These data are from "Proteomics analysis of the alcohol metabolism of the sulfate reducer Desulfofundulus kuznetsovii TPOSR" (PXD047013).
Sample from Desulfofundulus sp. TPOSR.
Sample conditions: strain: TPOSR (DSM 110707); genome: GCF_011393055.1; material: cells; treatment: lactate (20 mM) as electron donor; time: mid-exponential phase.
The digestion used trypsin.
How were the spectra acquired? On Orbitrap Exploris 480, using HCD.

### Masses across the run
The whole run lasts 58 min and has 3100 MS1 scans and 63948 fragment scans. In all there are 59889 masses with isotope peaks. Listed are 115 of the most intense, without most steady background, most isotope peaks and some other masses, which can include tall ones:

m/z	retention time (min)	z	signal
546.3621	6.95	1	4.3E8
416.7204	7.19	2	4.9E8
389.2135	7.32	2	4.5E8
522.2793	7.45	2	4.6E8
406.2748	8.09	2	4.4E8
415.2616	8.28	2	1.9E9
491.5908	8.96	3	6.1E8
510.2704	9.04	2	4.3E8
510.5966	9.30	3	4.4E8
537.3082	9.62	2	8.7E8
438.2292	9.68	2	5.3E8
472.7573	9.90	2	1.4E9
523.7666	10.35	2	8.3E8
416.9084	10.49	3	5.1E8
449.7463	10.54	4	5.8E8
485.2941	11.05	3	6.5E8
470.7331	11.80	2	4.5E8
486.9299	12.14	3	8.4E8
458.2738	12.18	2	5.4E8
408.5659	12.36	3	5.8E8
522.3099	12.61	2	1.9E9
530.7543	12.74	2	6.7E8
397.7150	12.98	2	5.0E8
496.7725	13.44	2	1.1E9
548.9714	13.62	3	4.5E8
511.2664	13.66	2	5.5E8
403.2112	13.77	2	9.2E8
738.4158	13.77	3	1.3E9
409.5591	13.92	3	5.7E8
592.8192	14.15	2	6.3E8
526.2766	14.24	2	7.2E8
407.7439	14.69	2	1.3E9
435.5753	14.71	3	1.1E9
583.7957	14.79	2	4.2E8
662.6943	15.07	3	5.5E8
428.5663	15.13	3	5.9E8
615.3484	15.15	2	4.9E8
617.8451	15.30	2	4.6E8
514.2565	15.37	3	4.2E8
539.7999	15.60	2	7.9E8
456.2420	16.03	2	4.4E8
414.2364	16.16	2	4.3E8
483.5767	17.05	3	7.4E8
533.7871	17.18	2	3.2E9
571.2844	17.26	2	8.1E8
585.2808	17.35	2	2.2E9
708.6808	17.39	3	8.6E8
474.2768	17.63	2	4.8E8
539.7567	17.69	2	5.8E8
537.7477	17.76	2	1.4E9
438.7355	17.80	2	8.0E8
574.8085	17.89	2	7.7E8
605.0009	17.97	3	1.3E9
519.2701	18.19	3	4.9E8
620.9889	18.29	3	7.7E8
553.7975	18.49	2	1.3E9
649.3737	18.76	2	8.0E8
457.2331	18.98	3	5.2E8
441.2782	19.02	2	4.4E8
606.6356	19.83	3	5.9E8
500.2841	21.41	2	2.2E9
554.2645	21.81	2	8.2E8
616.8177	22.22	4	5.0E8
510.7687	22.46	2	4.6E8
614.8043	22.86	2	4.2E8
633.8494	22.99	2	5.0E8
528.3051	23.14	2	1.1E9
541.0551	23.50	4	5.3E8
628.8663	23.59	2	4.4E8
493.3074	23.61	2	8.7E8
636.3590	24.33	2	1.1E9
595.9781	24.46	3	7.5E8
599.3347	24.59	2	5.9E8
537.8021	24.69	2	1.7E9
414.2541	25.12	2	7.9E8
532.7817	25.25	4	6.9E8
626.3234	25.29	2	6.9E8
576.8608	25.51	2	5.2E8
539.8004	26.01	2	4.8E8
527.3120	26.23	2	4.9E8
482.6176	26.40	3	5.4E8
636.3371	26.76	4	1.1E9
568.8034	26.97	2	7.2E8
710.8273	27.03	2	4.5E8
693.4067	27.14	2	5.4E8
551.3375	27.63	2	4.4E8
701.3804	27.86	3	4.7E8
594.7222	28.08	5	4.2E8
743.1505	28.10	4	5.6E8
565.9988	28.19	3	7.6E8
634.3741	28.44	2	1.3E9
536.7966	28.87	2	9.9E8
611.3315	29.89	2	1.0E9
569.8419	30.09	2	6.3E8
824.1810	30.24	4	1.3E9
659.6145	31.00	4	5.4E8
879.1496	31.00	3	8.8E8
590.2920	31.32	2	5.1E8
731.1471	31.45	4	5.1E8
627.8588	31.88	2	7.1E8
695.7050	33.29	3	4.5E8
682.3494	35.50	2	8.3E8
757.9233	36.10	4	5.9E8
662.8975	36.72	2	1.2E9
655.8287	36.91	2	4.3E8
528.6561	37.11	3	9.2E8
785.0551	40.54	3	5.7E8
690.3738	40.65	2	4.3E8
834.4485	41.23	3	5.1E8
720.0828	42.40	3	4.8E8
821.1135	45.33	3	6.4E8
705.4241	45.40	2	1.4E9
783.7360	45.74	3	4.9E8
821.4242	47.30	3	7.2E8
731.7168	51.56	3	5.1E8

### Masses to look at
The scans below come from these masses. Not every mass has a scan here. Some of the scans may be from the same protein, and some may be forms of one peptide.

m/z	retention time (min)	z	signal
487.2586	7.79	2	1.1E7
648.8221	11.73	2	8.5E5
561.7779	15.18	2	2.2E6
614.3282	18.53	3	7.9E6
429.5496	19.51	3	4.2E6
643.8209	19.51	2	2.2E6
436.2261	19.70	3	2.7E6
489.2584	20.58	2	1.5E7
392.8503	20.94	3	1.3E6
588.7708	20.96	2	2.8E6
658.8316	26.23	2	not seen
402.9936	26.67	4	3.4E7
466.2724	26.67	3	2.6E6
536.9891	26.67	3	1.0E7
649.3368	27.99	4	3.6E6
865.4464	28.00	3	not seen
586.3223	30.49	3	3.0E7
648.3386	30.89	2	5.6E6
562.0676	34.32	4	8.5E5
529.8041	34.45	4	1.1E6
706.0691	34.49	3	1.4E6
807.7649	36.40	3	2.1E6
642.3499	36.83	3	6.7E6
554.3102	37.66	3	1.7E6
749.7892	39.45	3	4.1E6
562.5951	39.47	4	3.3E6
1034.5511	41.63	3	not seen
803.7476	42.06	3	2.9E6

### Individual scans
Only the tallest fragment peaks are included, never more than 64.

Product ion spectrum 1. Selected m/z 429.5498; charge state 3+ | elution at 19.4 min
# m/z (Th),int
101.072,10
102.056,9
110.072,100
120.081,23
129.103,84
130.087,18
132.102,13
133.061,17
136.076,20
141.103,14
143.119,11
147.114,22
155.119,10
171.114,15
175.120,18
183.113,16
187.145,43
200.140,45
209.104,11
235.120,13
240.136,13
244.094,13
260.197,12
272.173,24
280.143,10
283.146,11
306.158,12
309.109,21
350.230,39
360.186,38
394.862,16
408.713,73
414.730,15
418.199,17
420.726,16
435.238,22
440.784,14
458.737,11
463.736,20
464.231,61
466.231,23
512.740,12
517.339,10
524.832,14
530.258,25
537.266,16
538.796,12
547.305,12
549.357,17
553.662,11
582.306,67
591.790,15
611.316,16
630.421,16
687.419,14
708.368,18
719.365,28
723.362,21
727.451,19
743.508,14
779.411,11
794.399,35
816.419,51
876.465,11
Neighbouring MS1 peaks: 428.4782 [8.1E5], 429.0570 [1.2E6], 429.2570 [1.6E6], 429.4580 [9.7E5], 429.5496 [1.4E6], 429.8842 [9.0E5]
Putative IDs: {"NLDQPHFYPR": "very high, 99%"}
Protein: 5-methylthioadenosine/S-adenosylhomocysteine deaminase (mtaD, A0A1M6EJ89, Desulfofundulus thermosubterraneus)
Fragment assignments: 175.120 is y1 | 272.173 is y2 | 435.238 is y3 | 582.306 is y4 | 719.365 is y5 | 360.186 is y5^2 | 816.419 is y6 | 408.713 is y6^2 | 530.258 is y8^2 | 283.146 is y4-17^2 | 464.231 is y7-17^2 | 200.140 is a2 | 235.120 is int. PH | 244.094 is int. DQ | 101.072 is immonium Q | 110.072 is immonium H | 120.081 is immonium F | 136.076 is immonium Y

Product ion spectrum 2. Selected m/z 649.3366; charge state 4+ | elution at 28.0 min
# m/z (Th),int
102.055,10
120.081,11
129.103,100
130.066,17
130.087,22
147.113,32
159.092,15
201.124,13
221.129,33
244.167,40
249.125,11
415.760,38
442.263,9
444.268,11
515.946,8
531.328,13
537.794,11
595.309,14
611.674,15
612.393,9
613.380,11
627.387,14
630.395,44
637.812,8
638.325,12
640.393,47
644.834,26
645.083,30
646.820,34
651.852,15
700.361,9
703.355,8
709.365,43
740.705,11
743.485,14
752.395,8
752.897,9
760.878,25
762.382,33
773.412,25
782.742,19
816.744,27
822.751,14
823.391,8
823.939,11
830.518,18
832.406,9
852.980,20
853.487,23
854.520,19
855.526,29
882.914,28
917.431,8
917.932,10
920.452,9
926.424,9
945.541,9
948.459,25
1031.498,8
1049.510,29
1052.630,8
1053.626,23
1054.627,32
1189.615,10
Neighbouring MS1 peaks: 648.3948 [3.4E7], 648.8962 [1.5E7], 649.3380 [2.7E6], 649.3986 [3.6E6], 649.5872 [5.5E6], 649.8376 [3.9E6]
Putative IDs: {"TFVREEWTKDIDEDSLVRVEK": "very high, 99%"}
Protein: a variant or close relative of Predicted transposase YdaD (SAMN02745219_03508, A0A1M6MR81, Desulfofundulus thermosubterraneus)
Fragment assignments: 147.113 is y1 | 531.328 is y4 | 630.395 is y5 | 743.485 is y6 | 830.518 is y7 | 415.760 is y7^2 | 945.541 is y8 | 537.794 is y9^2 | 1189.615 is y10 | 595.309 is y10^2 | 651.852 is y11^2 | 709.365 is y12^2 | 773.412 is y13^2 | 515.946 is y13^3 | 823.939 is y14^2 | 782.742 is y19^3 | 249.125 is b2 | 762.382 is b6 | 948.459 is b7 | 1049.510 is b8 | 646.820 is b10^2 | 703.355 is b11^2 | 760.878 is b12^2 | 882.914 is b14^2 | 926.424 is b15^2 | 740.705 is b18^3 | 816.744 is b20^3 | 129.103 is y1-18 | 130.087 is y1-17 | 130.066 is y2-17^2 | 700.361 is y12-18^2 | 1031.498 is b8-18 | 637.812 is b10-18^2 | 917.431 is b15-18^2 | 221.129 is a2 | 644.834 is prec-18^4 | 645.083 is prec-17^4 | 201.124 is int. SL | 102.055 is immonium E | 120.081 is immonium F | 159.092 is immonium W | 917.932 is b15-18^2+i

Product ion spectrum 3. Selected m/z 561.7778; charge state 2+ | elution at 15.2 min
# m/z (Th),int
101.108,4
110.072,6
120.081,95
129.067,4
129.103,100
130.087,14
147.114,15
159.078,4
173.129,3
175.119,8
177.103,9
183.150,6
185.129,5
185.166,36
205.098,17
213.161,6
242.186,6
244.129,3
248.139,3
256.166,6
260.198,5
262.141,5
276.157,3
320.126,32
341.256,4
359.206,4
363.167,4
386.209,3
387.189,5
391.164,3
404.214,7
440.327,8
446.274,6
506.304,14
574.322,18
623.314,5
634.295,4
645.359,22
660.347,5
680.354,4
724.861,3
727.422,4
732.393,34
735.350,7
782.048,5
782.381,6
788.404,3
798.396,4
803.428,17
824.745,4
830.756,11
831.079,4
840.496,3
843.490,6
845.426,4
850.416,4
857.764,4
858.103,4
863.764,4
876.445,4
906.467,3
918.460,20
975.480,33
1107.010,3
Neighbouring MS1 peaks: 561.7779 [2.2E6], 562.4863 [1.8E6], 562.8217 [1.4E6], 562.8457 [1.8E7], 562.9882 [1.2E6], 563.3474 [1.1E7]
Putative IDs: {"FGDASAGLQQ[+0.9840]K": "very high, 98%"}
Protein: Predicted transposase YdaD (SAMN02745219_03508, A0A1M6MR81, Desulfofundulus thermosubterraneus)
Fragment assignments: 147.114 is y1 | 276.157 is y2 | 404.214 is y3 | 574.322 is y5 | 645.359 is y6 | 732.393 is y7 | 803.428 is y8 | 918.460 is y9 | 975.480 is y10 | 205.098 is b2 | 320.126 is b3 | 391.164 is b4 | 129.103 is y1-18 | 130.087 is y1-17 | 386.209 is y3-18 | 387.189 is y3-17 | 177.103 is a2 | 363.167 is a4 | 129.067 is int. AG | 159.078 is int. AS | 101.108 is immonium K | 120.081 is immonium F

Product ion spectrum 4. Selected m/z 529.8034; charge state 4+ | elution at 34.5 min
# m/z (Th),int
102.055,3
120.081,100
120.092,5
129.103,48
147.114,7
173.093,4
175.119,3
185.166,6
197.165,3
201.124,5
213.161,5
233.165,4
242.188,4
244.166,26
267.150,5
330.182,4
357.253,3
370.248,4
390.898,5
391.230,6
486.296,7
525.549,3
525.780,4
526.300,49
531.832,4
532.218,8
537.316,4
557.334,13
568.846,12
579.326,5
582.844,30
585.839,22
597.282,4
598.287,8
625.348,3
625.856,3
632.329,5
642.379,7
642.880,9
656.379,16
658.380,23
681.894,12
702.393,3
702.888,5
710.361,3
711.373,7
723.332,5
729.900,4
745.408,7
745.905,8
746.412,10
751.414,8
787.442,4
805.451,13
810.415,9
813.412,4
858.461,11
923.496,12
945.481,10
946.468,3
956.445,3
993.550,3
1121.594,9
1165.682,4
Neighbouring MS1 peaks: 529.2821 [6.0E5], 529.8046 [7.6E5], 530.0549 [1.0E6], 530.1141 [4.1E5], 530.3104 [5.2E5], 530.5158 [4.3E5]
Putative IDs: {"KIGALARPEDIFFTAELPK": "very high, 99%"}
Protein: Acetyl-coenzyme A synthetase (acsA, A0A1M6ANU2, Desulfofundulus thermosubterraneus)
Fragment assignments: 147.114 is y1 | 244.166 is y2 | 357.253 is y3 | 486.296 is y4 | 557.334 is y5 | 658.380 is y6 | 805.451 is y7 | 242.188 is b2 | 370.248 is b4 | 526.300 is b10^2 | 582.844 is b11^2 | 656.379 is b12^2 | 129.103 is y1-18 | 787.442 is y7-18 | 233.165 is b5-18^2 | 525.549 is prec-17^4 | 173.093 is int. TA | 102.055 is immonium E | 120.081 is immonium F

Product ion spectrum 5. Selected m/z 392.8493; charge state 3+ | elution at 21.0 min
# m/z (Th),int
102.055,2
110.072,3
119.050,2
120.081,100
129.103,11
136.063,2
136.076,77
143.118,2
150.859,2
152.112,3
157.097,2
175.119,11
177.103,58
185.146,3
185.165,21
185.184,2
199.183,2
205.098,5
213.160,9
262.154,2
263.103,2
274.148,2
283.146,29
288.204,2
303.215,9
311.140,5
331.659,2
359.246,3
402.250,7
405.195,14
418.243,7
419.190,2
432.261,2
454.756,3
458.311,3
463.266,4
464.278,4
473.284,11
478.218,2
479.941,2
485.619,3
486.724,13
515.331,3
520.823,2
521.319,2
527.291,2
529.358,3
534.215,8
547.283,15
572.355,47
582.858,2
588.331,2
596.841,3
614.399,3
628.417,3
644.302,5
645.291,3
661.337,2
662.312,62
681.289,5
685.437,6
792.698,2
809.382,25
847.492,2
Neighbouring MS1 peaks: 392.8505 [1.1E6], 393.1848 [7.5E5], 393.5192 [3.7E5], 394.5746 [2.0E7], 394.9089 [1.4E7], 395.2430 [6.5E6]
Putative IDs: {"GFYFDEDRK": "very high, 99%"}
Protein: BFD-like [2Fe-2S] binding domain-containing protein (SAMN02745219_01412, A0A1M6F9S6, Desulfofundulus thermosubterraneus)
Fragment assignments: 303.215 is y2 | 152.112 is y2^2 | 418.243 is y3 | 547.283 is y4 | 274.148 is y4^2 | 662.312 is y5 | 331.659 is y5^2 | 809.382 is y6 | 405.195 is y6^2 | 486.724 is y7^2 | 205.098 is b2 | 129.103 is y1-18 | 644.302 is y5-18 | 645.291 is y5-17 | 478.218 is y7-17^2 | 177.103 is a2 | 263.103 is int. FD | 283.146 is int. FY-28 | 311.140 is int. FY | 102.055 is immonium E | 120.081 is immonium F | 136.076 is immonium Y

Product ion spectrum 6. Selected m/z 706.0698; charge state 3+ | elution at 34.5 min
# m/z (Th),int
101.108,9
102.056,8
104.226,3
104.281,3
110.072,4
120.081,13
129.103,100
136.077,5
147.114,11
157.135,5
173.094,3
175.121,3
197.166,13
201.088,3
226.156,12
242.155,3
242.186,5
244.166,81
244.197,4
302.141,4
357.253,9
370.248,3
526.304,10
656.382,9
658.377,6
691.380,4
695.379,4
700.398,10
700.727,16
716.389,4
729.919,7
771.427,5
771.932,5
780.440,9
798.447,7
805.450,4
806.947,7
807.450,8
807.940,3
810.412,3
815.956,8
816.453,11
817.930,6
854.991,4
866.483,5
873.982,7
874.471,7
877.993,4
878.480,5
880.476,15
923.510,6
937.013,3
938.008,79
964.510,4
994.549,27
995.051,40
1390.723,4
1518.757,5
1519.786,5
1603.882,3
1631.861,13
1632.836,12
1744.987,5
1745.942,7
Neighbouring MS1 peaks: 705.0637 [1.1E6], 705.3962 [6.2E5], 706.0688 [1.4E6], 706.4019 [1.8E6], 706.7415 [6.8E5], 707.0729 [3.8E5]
The same neutral mass as scan 4, at another charge and at about the same time. Shared peaks include that scan's b4, b10^2, b12^2, y1, y2, y3, y6 and y7.
Putative IDs: {"KIGALARPEDIFFTAELPK": "very high, 99%"}
Protein: Acetyl-coenzyme A synthetase (acsA, A0A1M6ANU2, Desulfofundulus thermosubterraneus)
Fragment assignments: 147.114 is y1 | 244.166 is y2 | 357.253 is y3 | 658.377 is y6 | 805.450 is y7 | 873.982 is y15^2 | 938.008 is y17^2 | 994.549 is y18^2 | 242.186 is b2 | 370.248 is b4 | 526.304 is b10^2 | 656.382 is b12^2 | 729.919 is b13^2 | 780.440 is b14^2 | 815.956 is b15^2 | 880.476 is b16^2 | 937.013 is b17^2 | 129.103 is y1-18 | 226.156 is y2-18 | 771.427 is b14-18^2 | 771.932 is b14-17^2 | 806.947 is b15-18^2 | 807.450 is b15-17^2 | 101.108 is a1 | 700.398 is prec-17^3 | 173.094 is int. TA | 201.088 is int. AE | 102.056 is immonium E | 120.081 is immonium F | 700.727 is prec-17^3+i | 816.453 is b15^2+i | 995.051 is y18^2+i

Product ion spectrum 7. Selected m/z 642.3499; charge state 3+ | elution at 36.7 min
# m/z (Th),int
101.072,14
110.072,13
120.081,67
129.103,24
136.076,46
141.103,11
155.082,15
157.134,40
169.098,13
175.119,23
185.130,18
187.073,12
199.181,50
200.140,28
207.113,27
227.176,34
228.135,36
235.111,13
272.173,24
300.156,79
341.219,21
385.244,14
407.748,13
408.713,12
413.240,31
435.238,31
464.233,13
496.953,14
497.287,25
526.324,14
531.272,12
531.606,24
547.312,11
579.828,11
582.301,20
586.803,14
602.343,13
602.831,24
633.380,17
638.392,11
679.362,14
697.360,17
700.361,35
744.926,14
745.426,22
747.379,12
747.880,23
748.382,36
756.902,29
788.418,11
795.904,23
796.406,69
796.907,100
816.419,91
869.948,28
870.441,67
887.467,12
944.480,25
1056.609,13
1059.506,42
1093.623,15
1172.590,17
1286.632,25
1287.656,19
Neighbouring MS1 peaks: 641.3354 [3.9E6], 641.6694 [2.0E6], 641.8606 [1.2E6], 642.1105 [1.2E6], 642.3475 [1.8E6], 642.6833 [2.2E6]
Relative to scan 1, the neutral mass is about 638.40 Da heavier. Shared peaks include that scan's y1, y2, y3, y4, y6 and y6^2.
Putative IDs: {"ADIILINLDQPHFYPR": "very high, 99%"}
Protein: 5-methylthioadenosine/S-adenosylhomocysteine deaminase (mtaD, A0A1M6EJ89, Desulfofundulus thermosubterraneus)
Fragment assignments: 175.119 is y1 | 272.173 is y2 | 435.238 is y3 | 582.301 is y4 | 816.419 is y6 | 408.713 is y6^2 | 944.480 is y7 | 1059.506 is y8 | 1172.590 is y9 | 586.803 is y9^2 | 1286.632 is y10 | 700.361 is y11^2 | 756.902 is y12^2 | 187.073 is b2 | 300.156 is b3 | 413.240 is b4 | 526.324 is b5 | 464.233 is y7-17^2 | 748.382 is y12-17^2 | 385.244 is a4 | 199.181 is int. II-28 | 200.140 is int. IN-28 | 227.176 is int. II | 228.135 is int. IN | 341.219 is int. LIN | 101.072 is immonium Q | 110.072 is immonium H | 120.081 is immonium F | 136.076 is immonium Y

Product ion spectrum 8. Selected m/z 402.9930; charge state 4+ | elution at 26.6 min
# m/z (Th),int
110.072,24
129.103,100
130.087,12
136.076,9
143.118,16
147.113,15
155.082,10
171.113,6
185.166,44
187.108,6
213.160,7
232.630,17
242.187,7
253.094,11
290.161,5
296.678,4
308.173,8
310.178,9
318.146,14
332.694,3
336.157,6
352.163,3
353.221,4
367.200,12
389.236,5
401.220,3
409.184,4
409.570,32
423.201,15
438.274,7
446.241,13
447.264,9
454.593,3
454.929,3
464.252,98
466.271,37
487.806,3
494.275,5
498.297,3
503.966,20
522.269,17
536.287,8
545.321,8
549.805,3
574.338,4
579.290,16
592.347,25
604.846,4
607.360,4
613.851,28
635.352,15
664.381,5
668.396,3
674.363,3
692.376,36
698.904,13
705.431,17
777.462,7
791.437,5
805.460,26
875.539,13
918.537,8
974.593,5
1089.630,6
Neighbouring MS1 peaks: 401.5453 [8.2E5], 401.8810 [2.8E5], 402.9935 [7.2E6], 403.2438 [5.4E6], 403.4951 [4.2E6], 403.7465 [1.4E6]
Putative IDs: {"VLGLHDVGLLKPGYK": "very high, 99%"}
Protein: 5-methylthioadenosine/S-adenosylhomocysteine deaminase (mtaD, A0A1M6EJ89, Desulfofundulus thermosubterraneus)
Fragment assignments: 147.113 is y1 | 310.178 is y2 | 367.200 is y3 | 464.252 is y4 | 232.630 is y4^2 | 592.347 is y5 | 296.678 is y5^2 | 705.431 is y6 | 353.221 is y6^2 | 875.539 is y8 | 438.274 is y8^2 | 487.806 is y9^2 | 1089.630 is y10 | 545.321 is y10^2 | 613.851 is y11^2 | 409.570 is y11^3 | 447.264 is y12^3 | 698.904 is y13^2 | 466.271 is y13^3 | 503.966 is y14^3 | 213.160 is b2 | 635.352 is b6 | 791.437 is b8 | 129.103 is y1-18 | 130.087 is y1-17 | 446.241 is y4-18 | 604.846 is y11-18^2 | 185.166 is a2 | 242.187 is a3 | 607.360 is a6 | 143.118 is int. LG-28 | 155.082 is int. PG | 171.113 is int. LG | 253.094 is int. HD | 308.173 is int. GLH | 318.146 is int. PGY | 352.163 is int. HDV | 409.184 is int. HDVG | 423.201 is int. GLHD | 110.072 is immonium H | 136.076 is immonium Y

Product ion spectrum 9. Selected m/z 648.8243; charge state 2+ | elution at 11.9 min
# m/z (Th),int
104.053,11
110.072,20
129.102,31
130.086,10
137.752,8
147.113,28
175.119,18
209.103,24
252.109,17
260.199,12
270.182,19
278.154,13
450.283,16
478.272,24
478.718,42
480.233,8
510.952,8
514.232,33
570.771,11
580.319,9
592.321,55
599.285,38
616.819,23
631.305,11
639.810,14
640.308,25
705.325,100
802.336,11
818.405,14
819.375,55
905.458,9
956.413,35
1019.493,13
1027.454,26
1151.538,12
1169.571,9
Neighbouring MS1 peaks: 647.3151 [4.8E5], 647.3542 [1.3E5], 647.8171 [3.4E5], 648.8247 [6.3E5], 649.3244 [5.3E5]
Putative IDs: {"VGIAHNPESNMK": "very high, 99%"}
Protein: 5-methylthioadenosine/S-adenosylhomocysteine deaminase (mtaD, A0A1M6EJ89, Desulfofundulus thermosubterraneus)
Fragment assignments: 147.113 is y1 | 278.154 is y2 | 705.325 is y6 | 819.375 is y7 | 956.413 is y8 | 478.718 is y8^2 | 1027.454 is y9 | 514.232 is y9^2 | 570.771 is y10^2 | 599.285 is y11^2 | 270.182 is b3 | 478.272 is b5 | 592.321 is b6 | 818.405 is b8 | 905.458 is b9 | 1019.493 is b10 | 130.086 is y1-17 | 802.336 is y7-17 | 129.102 is a2 | 450.283 is a5 | 639.810 is prec-18^2 | 640.308 is prec-17^2 | 209.103 is int. AH | 252.109 is int. HN | 104.053 is immonium M | 110.072 is immonium H

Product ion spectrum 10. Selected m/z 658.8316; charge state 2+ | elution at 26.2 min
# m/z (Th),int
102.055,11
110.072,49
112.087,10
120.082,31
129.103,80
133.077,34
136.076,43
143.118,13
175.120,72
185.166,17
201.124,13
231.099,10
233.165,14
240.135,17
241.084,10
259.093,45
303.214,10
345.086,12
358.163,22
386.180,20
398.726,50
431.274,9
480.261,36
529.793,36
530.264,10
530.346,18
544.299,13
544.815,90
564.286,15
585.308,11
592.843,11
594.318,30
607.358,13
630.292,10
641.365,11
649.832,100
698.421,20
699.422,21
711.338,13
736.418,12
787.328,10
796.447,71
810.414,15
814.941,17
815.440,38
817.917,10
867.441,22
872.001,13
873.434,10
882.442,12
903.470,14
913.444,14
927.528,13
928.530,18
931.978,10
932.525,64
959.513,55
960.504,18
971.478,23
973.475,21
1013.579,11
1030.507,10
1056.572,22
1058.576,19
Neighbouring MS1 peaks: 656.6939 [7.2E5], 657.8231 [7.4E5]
Putative IDs: {"EEVYHEVQKR": "high, 90%"}
Protein: 5-methylthioadenosine/S-adenosylhomocysteine deaminase (mtaD, A0A1M6EJ89, Desulfofundulus thermosubterraneus)
Fragment assignments: 175.120 is y1 | 303.214 is y2 | 431.274 is y3 | 530.346 is y4 | 796.447 is y6 | 398.726 is y6^2 | 959.513 is y7 | 480.261 is y7^2 | 1058.576 is y8 | 529.793 is y8^2 | 594.318 is y9^2 | 259.093 is b2 | 358.163 is b3 | 787.328 is b6 | 585.308 is y9-18^2 | 241.084 is b2-18 | 102.055 is a1 | 231.099 is a2 | 649.832 is prec-18^2 | 110.072 is immonium H | 112.087 is immonium R-17 | 136.076 is immonium Y

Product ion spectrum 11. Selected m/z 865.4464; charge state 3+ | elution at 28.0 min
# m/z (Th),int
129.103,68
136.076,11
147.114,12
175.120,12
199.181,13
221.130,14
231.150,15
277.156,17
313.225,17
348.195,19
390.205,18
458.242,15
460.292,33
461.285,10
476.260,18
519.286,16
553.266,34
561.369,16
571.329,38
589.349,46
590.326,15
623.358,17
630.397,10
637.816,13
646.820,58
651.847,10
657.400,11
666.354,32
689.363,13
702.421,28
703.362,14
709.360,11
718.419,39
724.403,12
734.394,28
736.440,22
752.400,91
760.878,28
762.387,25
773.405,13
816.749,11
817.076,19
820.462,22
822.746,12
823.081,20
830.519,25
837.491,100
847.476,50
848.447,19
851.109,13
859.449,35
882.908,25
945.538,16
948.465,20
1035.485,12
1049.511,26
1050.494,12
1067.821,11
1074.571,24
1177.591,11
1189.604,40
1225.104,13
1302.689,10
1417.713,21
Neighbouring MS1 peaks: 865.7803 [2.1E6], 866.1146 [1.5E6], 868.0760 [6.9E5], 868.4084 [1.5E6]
The same neutral mass as scan 2, at another charge and at about the same time. Recurring here: scan 2's y1, y5, y7, y8, y10, y11^2, y12^2 and y13^2.
Putative IDs: {"TFVREEWTKDIDEDSLVRVEK": "very high, 99%"}
Protein: a variant or close relative of Predicted transposase YdaD (SAMN02745219_03508, A0A1M6MR81, Desulfofundulus thermosubterraneus)
Fragment assignments: 147.114 is y1 | 630.397 is y5 | 830.519 is y7 | 945.538 is y8 | 1074.571 is y9 | 1189.604 is y10 | 1302.689 is y11 | 651.847 is y11^2 | 1417.713 is y12 | 709.360 is y12^2 | 773.405 is y13^2 | 348.195 is b3 | 762.387 is b6 | 948.465 is b7 | 1049.511 is b8 | 1177.591 is b9 | 646.820 is b10^2 | 703.362 is b11^2 | 760.878 is b12^2 | 882.908 is b14^2 | 129.103 is y1-18 | 637.816 is b10-18^2 | 221.130 is a2 | 859.449 is prec-18^3

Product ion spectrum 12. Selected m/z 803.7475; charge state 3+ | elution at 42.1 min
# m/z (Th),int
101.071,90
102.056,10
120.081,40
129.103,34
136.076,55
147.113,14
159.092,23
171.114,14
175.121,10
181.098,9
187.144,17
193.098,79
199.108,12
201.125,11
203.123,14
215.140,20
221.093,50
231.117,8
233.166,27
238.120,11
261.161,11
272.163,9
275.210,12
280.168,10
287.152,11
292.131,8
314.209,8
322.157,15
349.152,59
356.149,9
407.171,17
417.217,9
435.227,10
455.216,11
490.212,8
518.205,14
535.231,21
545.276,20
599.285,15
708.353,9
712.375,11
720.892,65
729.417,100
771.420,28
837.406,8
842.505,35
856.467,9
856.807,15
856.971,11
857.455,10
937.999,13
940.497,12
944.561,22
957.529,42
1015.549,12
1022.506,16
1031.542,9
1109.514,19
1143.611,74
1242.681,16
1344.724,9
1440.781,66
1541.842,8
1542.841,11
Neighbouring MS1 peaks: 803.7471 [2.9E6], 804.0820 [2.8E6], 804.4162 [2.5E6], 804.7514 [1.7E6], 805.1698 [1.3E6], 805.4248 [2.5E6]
Putative IDs: {"GYQWYGLTPTVWDIPEEVKK": "very high, 99%"}
Protein: BFD-like [2Fe-2S] binding domain-containing protein (SAMN02745219_01412, A0A1M6F9S6, Desulfofundulus thermosubterraneus)
Fragment assignments: 147.113 is y1 | 275.210 is y2 | 729.417 is y6 | 842.505 is y7 | 957.529 is y8 | 1143.611 is y9 | 1242.681 is y10 | 1440.781 is y12 | 720.892 is y12^2 | 1541.842 is y13 | 771.420 is y13^2 | 856.467 is y15^2 | 937.999 is y16^2 | 221.093 is b2 | 349.152 is b3 | 535.231 is b4 | 129.103 is y1-18 | 940.497 is y8-17 | 518.205 is b4-17 | 193.098 is a2 | 171.114 is int. GL | 181.098 is int. TP-18 | 187.144 is int. LT-28 | 199.108 is int. TP | 201.125 is int. TV | 215.140 is int. LT | 272.163 is int. GLT | 292.131 is int. YQ | 356.149 is int. PEE | 407.171 is int. WYG | 435.227 is int. YGLT | 455.216 is int. DIPE | 599.285 is int. PTVWD | 101.071 is immonium Q | 102.056 is immonium E | 136.076 is immonium Y | 159.092 is immonium W | 856.971 is y15^2+i | 1542.841 is y13+i

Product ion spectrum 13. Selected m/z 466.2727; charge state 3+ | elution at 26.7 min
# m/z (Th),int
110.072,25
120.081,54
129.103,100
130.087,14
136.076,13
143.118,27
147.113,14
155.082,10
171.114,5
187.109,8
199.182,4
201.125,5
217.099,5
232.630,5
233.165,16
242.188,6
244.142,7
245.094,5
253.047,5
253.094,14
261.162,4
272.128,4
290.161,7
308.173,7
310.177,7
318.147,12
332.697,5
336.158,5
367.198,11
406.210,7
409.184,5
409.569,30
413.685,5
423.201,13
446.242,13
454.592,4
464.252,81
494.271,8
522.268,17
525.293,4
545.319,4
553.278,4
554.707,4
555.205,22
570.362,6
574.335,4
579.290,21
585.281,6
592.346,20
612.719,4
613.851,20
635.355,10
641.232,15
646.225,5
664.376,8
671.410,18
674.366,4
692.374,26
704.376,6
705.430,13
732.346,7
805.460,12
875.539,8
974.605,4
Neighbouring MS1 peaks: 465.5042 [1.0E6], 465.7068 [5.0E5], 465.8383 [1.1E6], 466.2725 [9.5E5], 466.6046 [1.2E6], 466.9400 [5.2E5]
Compared with scan 8, this peptide measures about 212.15 Da lighter. The two peak together, so the shorter may have broken off the longer in the ion source. The peaks in common include that scan's y4, y4^2, y5, y6, y8, y10^2, y11^2 and y11^3. Moved by the same mass: that scan's b6 to 423.201 (b4 here), b8 to 579.290 (b6 here).
Putative IDs: {"GLHDVGLLKPGYK": "very high, 99%"}
Protein: 5-methylthioadenosine/S-adenosylhomocysteine deaminase (mtaD, A0A1M6EJ89, Desulfofundulus thermosubterraneus)
Fragment assignments: 147.113 is y1 | 310.177 is y2 | 367.198 is y3 | 464.252 is y4 | 232.630 is y4^2 | 592.346 is y5 | 705.430 is y6 | 875.539 is y8 | 974.605 is y9 | 545.319 is y10^2 | 613.851 is y11^2 | 409.569 is y11^3 | 171.114 is b2 | 308.173 is b3 | 423.201 is b4 | 522.268 is b5 | 579.290 is b6 | 692.374 is b7 | 805.460 is b8 | 129.103 is y1-18 | 130.087 is y1-17 | 446.242 is y4-18 | 290.161 is b3-18 | 674.366 is b7-18 | 143.118 is a2 | 494.271 is a5 | 664.376 is a7 | 155.082 is int. PG | 242.188 is int. LK | 253.094 is int. HD | 272.128 is int. DVG | 318.147 is int. PGY | 409.184 is int. HDVG | 110.072 is immonium H | 136.076 is immonium Y

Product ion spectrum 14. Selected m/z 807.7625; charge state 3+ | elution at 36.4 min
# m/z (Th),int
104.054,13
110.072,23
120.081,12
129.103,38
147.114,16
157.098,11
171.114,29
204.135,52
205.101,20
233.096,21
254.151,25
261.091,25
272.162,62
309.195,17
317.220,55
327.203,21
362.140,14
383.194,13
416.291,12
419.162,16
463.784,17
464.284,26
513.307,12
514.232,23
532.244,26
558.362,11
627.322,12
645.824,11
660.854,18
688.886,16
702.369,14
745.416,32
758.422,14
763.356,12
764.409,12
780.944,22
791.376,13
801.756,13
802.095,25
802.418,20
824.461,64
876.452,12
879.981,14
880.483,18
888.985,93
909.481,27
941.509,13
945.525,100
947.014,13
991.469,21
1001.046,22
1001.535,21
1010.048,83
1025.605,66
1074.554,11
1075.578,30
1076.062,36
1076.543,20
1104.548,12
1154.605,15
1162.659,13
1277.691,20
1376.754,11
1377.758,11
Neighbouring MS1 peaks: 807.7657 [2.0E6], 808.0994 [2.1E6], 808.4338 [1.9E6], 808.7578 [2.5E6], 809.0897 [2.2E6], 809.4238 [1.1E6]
Putative IDs: {"LGTMEIESALVDHPAVAEAAVIGK": "very high, 99%"}
Protein: Acetyl-coenzyme A synthetase (acsA, A0A1M6ANU2, Desulfofundulus thermosubterraneus)
Fragment assignments: 147.114 is y1 | 204.135 is y2 | 317.220 is y3 | 416.291 is y4 | 558.362 is y6 | 1025.605 is y11 | 513.307 is y11^2 | 1162.659 is y12 | 1277.691 is y13 | 1376.754 is y14 | 688.886 is y14^2 | 745.416 is y15^2 | 780.944 is y16^2 | 824.461 is y17^2 | 888.985 is y18^2 | 945.525 is y19^2 | 1010.048 is y20^2 | 1075.578 is y21^2 | 1154.605 is y23^2 | 171.114 is b2 | 272.162 is b3 | 532.244 is b5 | 129.103 is y1-18 | 879.981 is y18-18^2 | 1001.046 is y20-18^2 | 1001.535 is y20-17^2 | 254.151 is b3-18 | 514.232 is b5-18 | 627.322 is b6-18 | 801.756 is prec-18^3 | 802.095 is prec-17^3 | 205.101 is int. TM-28 | 233.096 is int. TM | 261.091 is int. ME | 362.140 is int. TME | 419.162 is int. GTME | 104.054 is immonium M | 110.072 is immonium H | 880.483 is y18-18^2+i | 1377.758 is y14+i

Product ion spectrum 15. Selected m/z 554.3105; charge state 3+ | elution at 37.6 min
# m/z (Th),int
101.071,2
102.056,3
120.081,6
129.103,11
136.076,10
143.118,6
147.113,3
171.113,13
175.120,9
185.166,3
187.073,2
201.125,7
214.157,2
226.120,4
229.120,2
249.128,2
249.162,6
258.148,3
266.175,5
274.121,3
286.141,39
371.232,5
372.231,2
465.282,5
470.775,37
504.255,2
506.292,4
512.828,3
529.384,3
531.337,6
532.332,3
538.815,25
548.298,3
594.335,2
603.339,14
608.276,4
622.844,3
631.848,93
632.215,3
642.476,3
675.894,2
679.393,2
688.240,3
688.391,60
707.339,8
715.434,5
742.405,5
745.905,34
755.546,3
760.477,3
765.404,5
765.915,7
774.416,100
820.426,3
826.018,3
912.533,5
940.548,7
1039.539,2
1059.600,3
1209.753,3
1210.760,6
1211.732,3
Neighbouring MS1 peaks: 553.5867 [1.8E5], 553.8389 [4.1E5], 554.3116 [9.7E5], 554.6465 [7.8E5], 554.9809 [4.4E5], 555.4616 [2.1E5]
Putative IDs: {"LGDLGEFGIIDRLSR": "very high, 99%"}
Protein: Thiamine-monophosphate kinase (thiL, A0A1M6JM03, Desulfofundulus thermosubterraneus)
Fragment assignments: 175.120 is y1 | 531.337 is y4 | 266.175 is y4^2 | 465.282 is y8^2 | 538.815 is y9^2 | 603.339 is y10^2 | 631.848 is y11^2 | 688.391 is y12^2 | 745.905 is y13^2 | 774.416 is y14^2 | 171.113 is b2 | 286.141 is b3 | 912.533 is y8-17 | 1059.600 is y9-17 | 594.335 is y10-18^2 | 622.844 is y11-18^2 | 679.393 is y12-18^2 | 765.404 is y14-18^2 | 143.118 is a2 | 258.148 is a3 | 548.298 is prec-18^3 | 187.073 is int. GE | 201.125 is int. LS | 229.120 is int. DL | 102.056 is immonium E | 120.081 is immonium F

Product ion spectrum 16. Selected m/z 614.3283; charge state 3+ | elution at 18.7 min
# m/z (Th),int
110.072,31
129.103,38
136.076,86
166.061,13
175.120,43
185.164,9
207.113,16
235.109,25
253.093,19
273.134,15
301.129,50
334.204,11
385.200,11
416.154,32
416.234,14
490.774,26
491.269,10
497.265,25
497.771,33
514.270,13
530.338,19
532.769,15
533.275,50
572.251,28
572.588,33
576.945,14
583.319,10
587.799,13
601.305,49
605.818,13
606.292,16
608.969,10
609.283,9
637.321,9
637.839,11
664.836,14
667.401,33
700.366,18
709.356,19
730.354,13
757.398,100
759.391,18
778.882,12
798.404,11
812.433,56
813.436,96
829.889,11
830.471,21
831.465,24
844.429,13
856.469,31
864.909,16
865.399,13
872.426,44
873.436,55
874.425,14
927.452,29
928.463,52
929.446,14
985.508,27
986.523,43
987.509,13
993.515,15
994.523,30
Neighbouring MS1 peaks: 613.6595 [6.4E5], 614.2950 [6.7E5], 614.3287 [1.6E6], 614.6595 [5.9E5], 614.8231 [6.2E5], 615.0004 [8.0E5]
Putative IDs: {"GVVHTTGGYLVGVSTTHR": "very high, 99%"}
Protein: Acetyl-coenzyme A synthetase (acsA, A0A1M6ANU2, Desulfofundulus thermosubterraneus)
Fragment assignments: 175.120 is y1 | 207.113 is y3^2 | 514.270 is y4 | 601.305 is y5 | 700.366 is y6 | 757.398 is y7 | 856.469 is y8 | 709.356 is b8 | 872.426 is b9 | 985.508 is b10 | 129.103 is a2 | 844.429 is a9 | 110.072 is immonium H | 136.076 is immonium Y

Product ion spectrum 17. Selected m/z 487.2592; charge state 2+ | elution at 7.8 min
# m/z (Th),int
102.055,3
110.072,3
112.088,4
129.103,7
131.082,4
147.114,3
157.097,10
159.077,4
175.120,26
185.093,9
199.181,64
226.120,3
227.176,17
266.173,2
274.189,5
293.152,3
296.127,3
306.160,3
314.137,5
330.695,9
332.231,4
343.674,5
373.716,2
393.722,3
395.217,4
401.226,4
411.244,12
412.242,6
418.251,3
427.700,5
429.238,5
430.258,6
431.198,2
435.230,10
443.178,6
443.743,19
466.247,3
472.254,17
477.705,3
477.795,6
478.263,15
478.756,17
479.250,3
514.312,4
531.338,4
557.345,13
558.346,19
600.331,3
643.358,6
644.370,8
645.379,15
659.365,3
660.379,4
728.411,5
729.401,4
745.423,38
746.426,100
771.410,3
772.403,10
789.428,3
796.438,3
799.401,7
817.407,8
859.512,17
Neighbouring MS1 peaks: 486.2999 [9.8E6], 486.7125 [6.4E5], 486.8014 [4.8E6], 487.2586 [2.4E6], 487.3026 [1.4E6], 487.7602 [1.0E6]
Putative IDs: {"SPEEISRR": "very high, 99%"}
Protein: BFD-like [2Fe-2S] binding domain-containing protein (SAMN02745219_01412, A0A1M6F9S6, Desulfofundulus thermosubterraneus)
Fragment assignments: 175.120 is y1 | 418.251 is y3 | 531.338 is y4 | 266.173 is y4^2 | 660.379 is y5 | 330.695 is y5^2 | 789.428 is y6 | 395.217 is y6^2 | 443.743 is y7^2 | 185.093 is b2 | 314.137 is b3 | 443.178 is b4 | 799.401 is b7 | 401.226 is y3-17 | 514.312 is y4-17 | 643.358 is y5-17 | 771.410 is y6-18 | 772.403 is y6-17 | 435.230 is y7-17^2 | 296.127 is b3-18 | 157.097 is a2 | 102.055 is immonium E | 112.088 is immonium R-17

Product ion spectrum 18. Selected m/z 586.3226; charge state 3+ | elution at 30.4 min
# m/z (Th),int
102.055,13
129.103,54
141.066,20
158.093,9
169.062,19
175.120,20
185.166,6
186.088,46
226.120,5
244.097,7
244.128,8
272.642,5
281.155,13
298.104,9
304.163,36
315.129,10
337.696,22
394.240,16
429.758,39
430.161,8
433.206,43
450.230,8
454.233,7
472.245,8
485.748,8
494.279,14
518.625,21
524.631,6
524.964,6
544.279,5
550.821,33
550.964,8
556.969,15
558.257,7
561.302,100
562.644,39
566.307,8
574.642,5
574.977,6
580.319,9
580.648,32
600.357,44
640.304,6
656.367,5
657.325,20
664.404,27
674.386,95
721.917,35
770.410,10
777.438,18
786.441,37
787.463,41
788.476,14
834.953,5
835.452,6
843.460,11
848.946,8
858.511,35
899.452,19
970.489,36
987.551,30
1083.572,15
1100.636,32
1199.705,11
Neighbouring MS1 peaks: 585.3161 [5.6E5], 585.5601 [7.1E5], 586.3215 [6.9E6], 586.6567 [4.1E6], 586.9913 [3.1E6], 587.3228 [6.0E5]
Putative IDs: {"ANEDKVLEALLKEER": "very high, 99%"}
Protein: Acetyl-coenzyme A synthetase (acsA, A0A1M6ANU2, Desulfofundulus thermosubterraneus)
Fragment assignments: 175.120 is y1 | 304.163 is y2 | 433.206 is y3 | 561.302 is y4 | 281.155 is y4^2 | 674.386 is y5 | 337.696 is y5^2 | 394.240 is y6^2 | 858.511 is y7 | 429.758 is y7^2 | 987.551 is y8 | 494.279 is y8^2 | 1100.636 is y9 | 550.821 is y9^2 | 1199.705 is y10 | 600.357 is y10^2 | 664.404 is y11^2 | 721.917 is y12^2 | 786.441 is y13^2 | 524.631 is y13^3 | 843.460 is y14^2 | 562.644 is y14^3 | 186.088 is b2 | 315.129 is b3 | 430.161 is b4 | 558.257 is b5 | 657.325 is b6 | 770.410 is b7 | 899.452 is b8 | 450.230 is b8^2 | 970.489 is b9 | 485.748 is b9^2 | 1083.572 is b10 | 544.279 is y4-17 | 272.642 is y4-17^2 | 777.438 is y13-18^2 | 834.953 is y14-17^2 | 169.062 is b2-17 | 298.104 is b3-17 | 158.093 is a2 | 580.319 is prec-18^3 | 580.648 is prec-17^3 | 472.245 is int. EDKV | 102.055 is immonium E | 524.964 is y13^3+i | 835.452 is y14-17^2+i

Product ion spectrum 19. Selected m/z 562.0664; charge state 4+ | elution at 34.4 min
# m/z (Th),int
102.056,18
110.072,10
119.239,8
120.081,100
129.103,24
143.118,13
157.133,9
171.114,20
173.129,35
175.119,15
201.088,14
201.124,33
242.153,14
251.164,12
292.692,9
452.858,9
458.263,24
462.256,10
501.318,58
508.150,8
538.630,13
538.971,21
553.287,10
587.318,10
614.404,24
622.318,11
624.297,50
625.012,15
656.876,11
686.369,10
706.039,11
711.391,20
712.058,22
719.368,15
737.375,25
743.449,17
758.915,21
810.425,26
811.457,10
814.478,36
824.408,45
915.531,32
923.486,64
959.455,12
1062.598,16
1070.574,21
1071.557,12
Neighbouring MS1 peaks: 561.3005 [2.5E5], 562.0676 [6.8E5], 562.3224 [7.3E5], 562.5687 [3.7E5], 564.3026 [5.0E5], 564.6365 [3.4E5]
Putative IDs: {"IGALARPEDIFFTAELPKTR": "very high, 99%"}
Protein: Acetyl-coenzyme A synthetase (acsA, A0A1M6ANU2, Desulfofundulus thermosubterraneus)
Fragment assignments: 175.119 is y1 | 501.318 is y4 | 251.164 is y4^2 | 614.404 is y5 | 743.449 is y6 | 814.478 is y7 | 915.531 is y8 | 458.263 is y8^2 | 1062.598 is y9 | 711.391 is y19^3 | 171.114 is b2 | 242.153 is b3 | 923.486 is b9 | 462.256 is b9^2 | 143.118 is a2 | 201.088 is int. AE | 102.056 is immonium E | 120.081 is immonium F

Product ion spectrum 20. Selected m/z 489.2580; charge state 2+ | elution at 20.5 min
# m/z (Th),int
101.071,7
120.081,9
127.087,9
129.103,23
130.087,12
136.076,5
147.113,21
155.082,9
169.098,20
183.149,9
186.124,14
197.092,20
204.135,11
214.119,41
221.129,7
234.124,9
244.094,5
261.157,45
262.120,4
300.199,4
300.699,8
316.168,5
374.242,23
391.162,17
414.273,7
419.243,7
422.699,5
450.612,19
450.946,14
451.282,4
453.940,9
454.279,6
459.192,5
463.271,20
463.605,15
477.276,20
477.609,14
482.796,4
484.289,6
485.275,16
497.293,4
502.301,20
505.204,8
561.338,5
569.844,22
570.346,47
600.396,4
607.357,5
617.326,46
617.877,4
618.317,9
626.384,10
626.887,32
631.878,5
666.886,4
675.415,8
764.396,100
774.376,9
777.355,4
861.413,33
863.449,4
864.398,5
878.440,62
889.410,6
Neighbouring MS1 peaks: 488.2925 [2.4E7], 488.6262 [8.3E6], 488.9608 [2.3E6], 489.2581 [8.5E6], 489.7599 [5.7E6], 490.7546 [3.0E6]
Putative IDs: {"VNFDQIGGK": "very high, 99%"}
Protein: Competence protein ComFB (SAMN02745219_00892, A0A1M6DF55, Desulfofundulus thermosubterraneus)
Fragment assignments: 147.113 is y1 | 204.135 is y2 | 261.157 is y3 | 374.242 is y4 | 502.301 is y5 | 617.326 is y6 | 764.396 is y7 | 878.440 is y8 | 214.119 is b2 | 774.376 is b7 | 129.103 is y1-18 | 130.087 is y1-17 | 485.275 is y5-17 | 861.413 is y8-17 | 197.092 is b2-17 | 459.192 is b4-17 | 186.124 is a2 | 234.124 is int. NF-28 | 244.094 is int. DQ | 262.120 is int. NF | 391.162 is int. FDQ | 505.204 is int. NFDQ | 101.071 is immonium Q | 120.081 is immonium F

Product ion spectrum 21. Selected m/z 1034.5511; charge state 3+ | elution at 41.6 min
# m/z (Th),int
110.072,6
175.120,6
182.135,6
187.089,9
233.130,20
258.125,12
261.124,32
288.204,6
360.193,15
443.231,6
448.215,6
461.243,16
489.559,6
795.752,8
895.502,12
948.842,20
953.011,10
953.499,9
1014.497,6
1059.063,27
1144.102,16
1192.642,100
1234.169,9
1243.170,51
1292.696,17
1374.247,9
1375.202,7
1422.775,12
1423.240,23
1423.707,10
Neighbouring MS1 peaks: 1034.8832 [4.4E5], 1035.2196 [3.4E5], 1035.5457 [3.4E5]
Putative IDs: {"AWPYVTPGIPDN[+0.9840]LFIRGSIPMTKEEIR": "high, 85%"}
Protein: Cobalt-precorrin 7 C15-methyltransferase (SAMN02745219_00954, A0A1M6DKZ7, Desulfofundulus thermosubterraneus)
Fragment assignments: 175.120 is y1 | 288.204 is y2 | 895.502 is y15^2 | 953.011 is y16^2 | 1059.063 is y18^2 | 1144.102 is y20^2 | 1192.642 is y21^2 | 1243.170 is y22^2 | 1292.696 is y23^2 | 1374.247 is y24^2 | 1422.775 is y25^2 | 948.842 is y25^3 | 258.125 is b2 | 1234.169 is y22-18^2 | 233.130 is int. PY-28 | 261.124 is int. PY | 360.193 is int. PYV | 461.243 is int. PYVT

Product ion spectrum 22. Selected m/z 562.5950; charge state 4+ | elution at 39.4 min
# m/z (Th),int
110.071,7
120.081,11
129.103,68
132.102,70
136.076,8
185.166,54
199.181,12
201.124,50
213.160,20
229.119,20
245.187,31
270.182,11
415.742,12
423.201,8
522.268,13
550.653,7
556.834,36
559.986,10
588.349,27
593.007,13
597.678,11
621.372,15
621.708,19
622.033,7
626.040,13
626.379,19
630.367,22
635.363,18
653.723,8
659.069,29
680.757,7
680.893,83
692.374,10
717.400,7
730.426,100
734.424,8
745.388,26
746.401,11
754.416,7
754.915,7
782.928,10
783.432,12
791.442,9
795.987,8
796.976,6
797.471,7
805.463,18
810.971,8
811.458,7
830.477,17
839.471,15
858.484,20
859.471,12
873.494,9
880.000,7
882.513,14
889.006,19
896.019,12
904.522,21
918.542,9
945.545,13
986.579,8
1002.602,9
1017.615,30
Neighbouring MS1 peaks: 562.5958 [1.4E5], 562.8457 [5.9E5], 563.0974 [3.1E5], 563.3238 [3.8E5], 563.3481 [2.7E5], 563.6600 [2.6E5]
Putative IDs: {"VLGLHDVGLLKPGYKADIILI": "very high, 99%"}
Protein: 5-methylthioadenosine/S-adenosylhomocysteine deaminase (mtaD, A0A1M6EJ89, Desulfofundulus thermosubterraneus)
Fragment assignments: 132.102 is y1 | 245.187 is y2 | 213.160 is b2 | 270.182 is b3 | 734.424 is b7 | 791.442 is b8 | 904.522 is b9 | 1017.615 is b10 | 889.006 is b17^2 | 593.007 is b17^3 | 945.545 is b18^2 | 880.000 is b17-18^2 | 185.166 is a2 | 423.201 is int. GLHD | 110.071 is immonium H | 136.076 is immonium Y

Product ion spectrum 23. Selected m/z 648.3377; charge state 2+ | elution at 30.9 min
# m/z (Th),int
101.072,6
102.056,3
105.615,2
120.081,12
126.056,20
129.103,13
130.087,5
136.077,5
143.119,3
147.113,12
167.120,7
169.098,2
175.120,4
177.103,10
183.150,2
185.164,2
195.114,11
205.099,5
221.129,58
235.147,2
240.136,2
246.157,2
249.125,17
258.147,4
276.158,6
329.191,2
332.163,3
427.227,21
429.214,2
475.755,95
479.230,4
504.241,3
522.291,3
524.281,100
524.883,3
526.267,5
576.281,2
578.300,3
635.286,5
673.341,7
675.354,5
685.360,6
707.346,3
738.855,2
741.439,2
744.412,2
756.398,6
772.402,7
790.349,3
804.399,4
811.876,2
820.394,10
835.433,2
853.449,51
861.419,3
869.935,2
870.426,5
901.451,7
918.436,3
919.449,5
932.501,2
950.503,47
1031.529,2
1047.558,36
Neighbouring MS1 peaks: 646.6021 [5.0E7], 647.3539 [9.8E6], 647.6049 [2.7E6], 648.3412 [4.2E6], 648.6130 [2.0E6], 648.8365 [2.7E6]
Putative IDs: {"TFPPPAYFVEK": "very high, 99%"}
Protein: Acetyl-coenzyme A synthetase (acsA, A0A1M6ANU2, Desulfofundulus thermosubterraneus)
Fragment assignments: 147.113 is y1 | 276.158 is y2 | 522.291 is y4 | 685.360 is y5 | 756.398 is y6 | 853.449 is y7 | 427.227 is y7^2 | 950.503 is y8 | 475.755 is y8^2 | 1047.558 is y9 | 524.281 is y9^2 | 249.125 is b2 | 129.103 is y1-18 | 130.087 is y1-17 | 258.147 is y2-18 | 835.433 is y7-18 | 932.501 is y8-18 | 221.129 is a2 | 167.120 is int. PP-28 | 169.098 is int. PA | 195.114 is int. PP | 332.163 is int. PAY | 429.214 is int. PPAY | 479.230 is int. PAYF | 526.267 is int. PPPAY | 576.281 is int. PPAYF | 578.300 is int. PAYFV | 673.341 is int. PPPAYF | 675.354 is int. PPAYFV | 707.346 is int. PAYFVE | 102.056 is immonium E | 120.081 is immonium F | 136.077 is immonium Y

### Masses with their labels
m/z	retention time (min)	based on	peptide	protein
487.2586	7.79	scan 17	SPEEISRR	BFD-like [2Fe-2S] binding domain-containing protein (A0A1M6F9S6)
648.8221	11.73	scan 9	VGIAHNPESNMK	mtaD
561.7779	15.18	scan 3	FGDASAGLQQ[+0.9840]K	Predicted transposase YdaD (A0A1M6MR81)
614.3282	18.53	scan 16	GVVHTTGGYLVGVSTTHR	acsA
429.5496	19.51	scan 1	NLDQPHFYPR	mtaD
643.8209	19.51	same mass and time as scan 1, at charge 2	NLDQPHFYPR	mtaD
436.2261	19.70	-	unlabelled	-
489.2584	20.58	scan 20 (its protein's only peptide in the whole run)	VNFDQIGGK	Competence protein ComFB (A0A1M6DF55) (rests on one peptide)
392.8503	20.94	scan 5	GFYFDEDRK	BFD-like [2Fe-2S] binding domain-containing protein (A0A1M6F9S6)
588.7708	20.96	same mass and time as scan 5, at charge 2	GFYFDEDRK	BFD-like [2Fe-2S] binding domain-containing protein (A0A1M6F9S6)
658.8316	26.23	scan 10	EEVYHEVQKR	mtaD
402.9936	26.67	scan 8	VLGLHDVGLLKPGYK	mtaD
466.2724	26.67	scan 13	GLHDVGLLKPGYK	mtaD
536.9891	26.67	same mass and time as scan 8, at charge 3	VLGLHDVGLLKPGYK	mtaD
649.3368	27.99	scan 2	TFVREEWTKDIDEDSLVRVEK	a variant or close relative of Predicted transposase YdaD (A0A1M6MR81)
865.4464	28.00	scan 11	TFVREEWTKDIDEDSLVRVEK	a variant or close relative of Predicted transposase YdaD (A0A1M6MR81)
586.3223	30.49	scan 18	ANEDKVLEALLKEER	acsA
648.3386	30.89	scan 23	TFPPPAYFVEK	acsA
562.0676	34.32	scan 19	IGALARPEDIFFTAELPKTR	acsA
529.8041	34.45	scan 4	KIGALARPEDIFFTAELPK	acsA
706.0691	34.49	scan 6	KIGALARPEDIFFTAELPK	acsA
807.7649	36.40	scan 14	LGTMEIESALVDHPAVAEAAVIGK	acsA
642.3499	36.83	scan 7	ADIILINLDQPHFYPR	mtaD
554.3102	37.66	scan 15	LGDLGEFGIIDRLSR	thiL
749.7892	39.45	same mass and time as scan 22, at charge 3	VLGLHDVGLLKPGYKADIILI	mtaD
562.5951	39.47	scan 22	VLGLHDVGLLKPGYKADIILI	mtaD
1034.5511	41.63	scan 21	AWPYVTPGIPDN[+0.9840]LFIRGSIPMTKEEIR	Cobalt-precorrin 7 C15-methyltransferase (A0A1M6DKZ7)
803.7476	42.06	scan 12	GYQWYGLTPTVWDIPEEVKK	BFD-like [2Fe-2S] binding domain-containing protein (A0A1M6F9S6)

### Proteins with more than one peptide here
- Scans 1, 7, 8, 9, 10, 13 and 22: 7 peptides of 5-methylthioadenosine/S-adenosylhomocysteine deaminase (mtaD, A0A1M6EJ89, Desulfofundulus thermosubterraneus). These scans cover residues 266-277, 347-377 and 415-424 of its 433 residues.
- Scans 2, 3 and 11: 2 peptides of Predicted transposase YdaD (SAMN02745219_03508, A0A1M6MR81, Desulfofundulus thermosubterraneus) or of its close relatives.
- Scans 4, 6, 14, 16, 18, 19 and 23: 6 peptides of Acetyl-coenzyme A synthetase (acsA, A0A1M6ANU2, Desulfofundulus thermosubterraneus). These scans cover residues 2-27, 276-293, 530-553 and 589-609 of its 651 residues.
- Scans 5, 12 and 17: 3 peptides of BFD-like [2Fe-2S] binding domain-containing protein (SAMN02745219_01412, A0A1M6F9S6, Desulfofundulus thermosubterraneus). These scans cover residues 118-125, 157-176 and 182-190 of its 204 residues.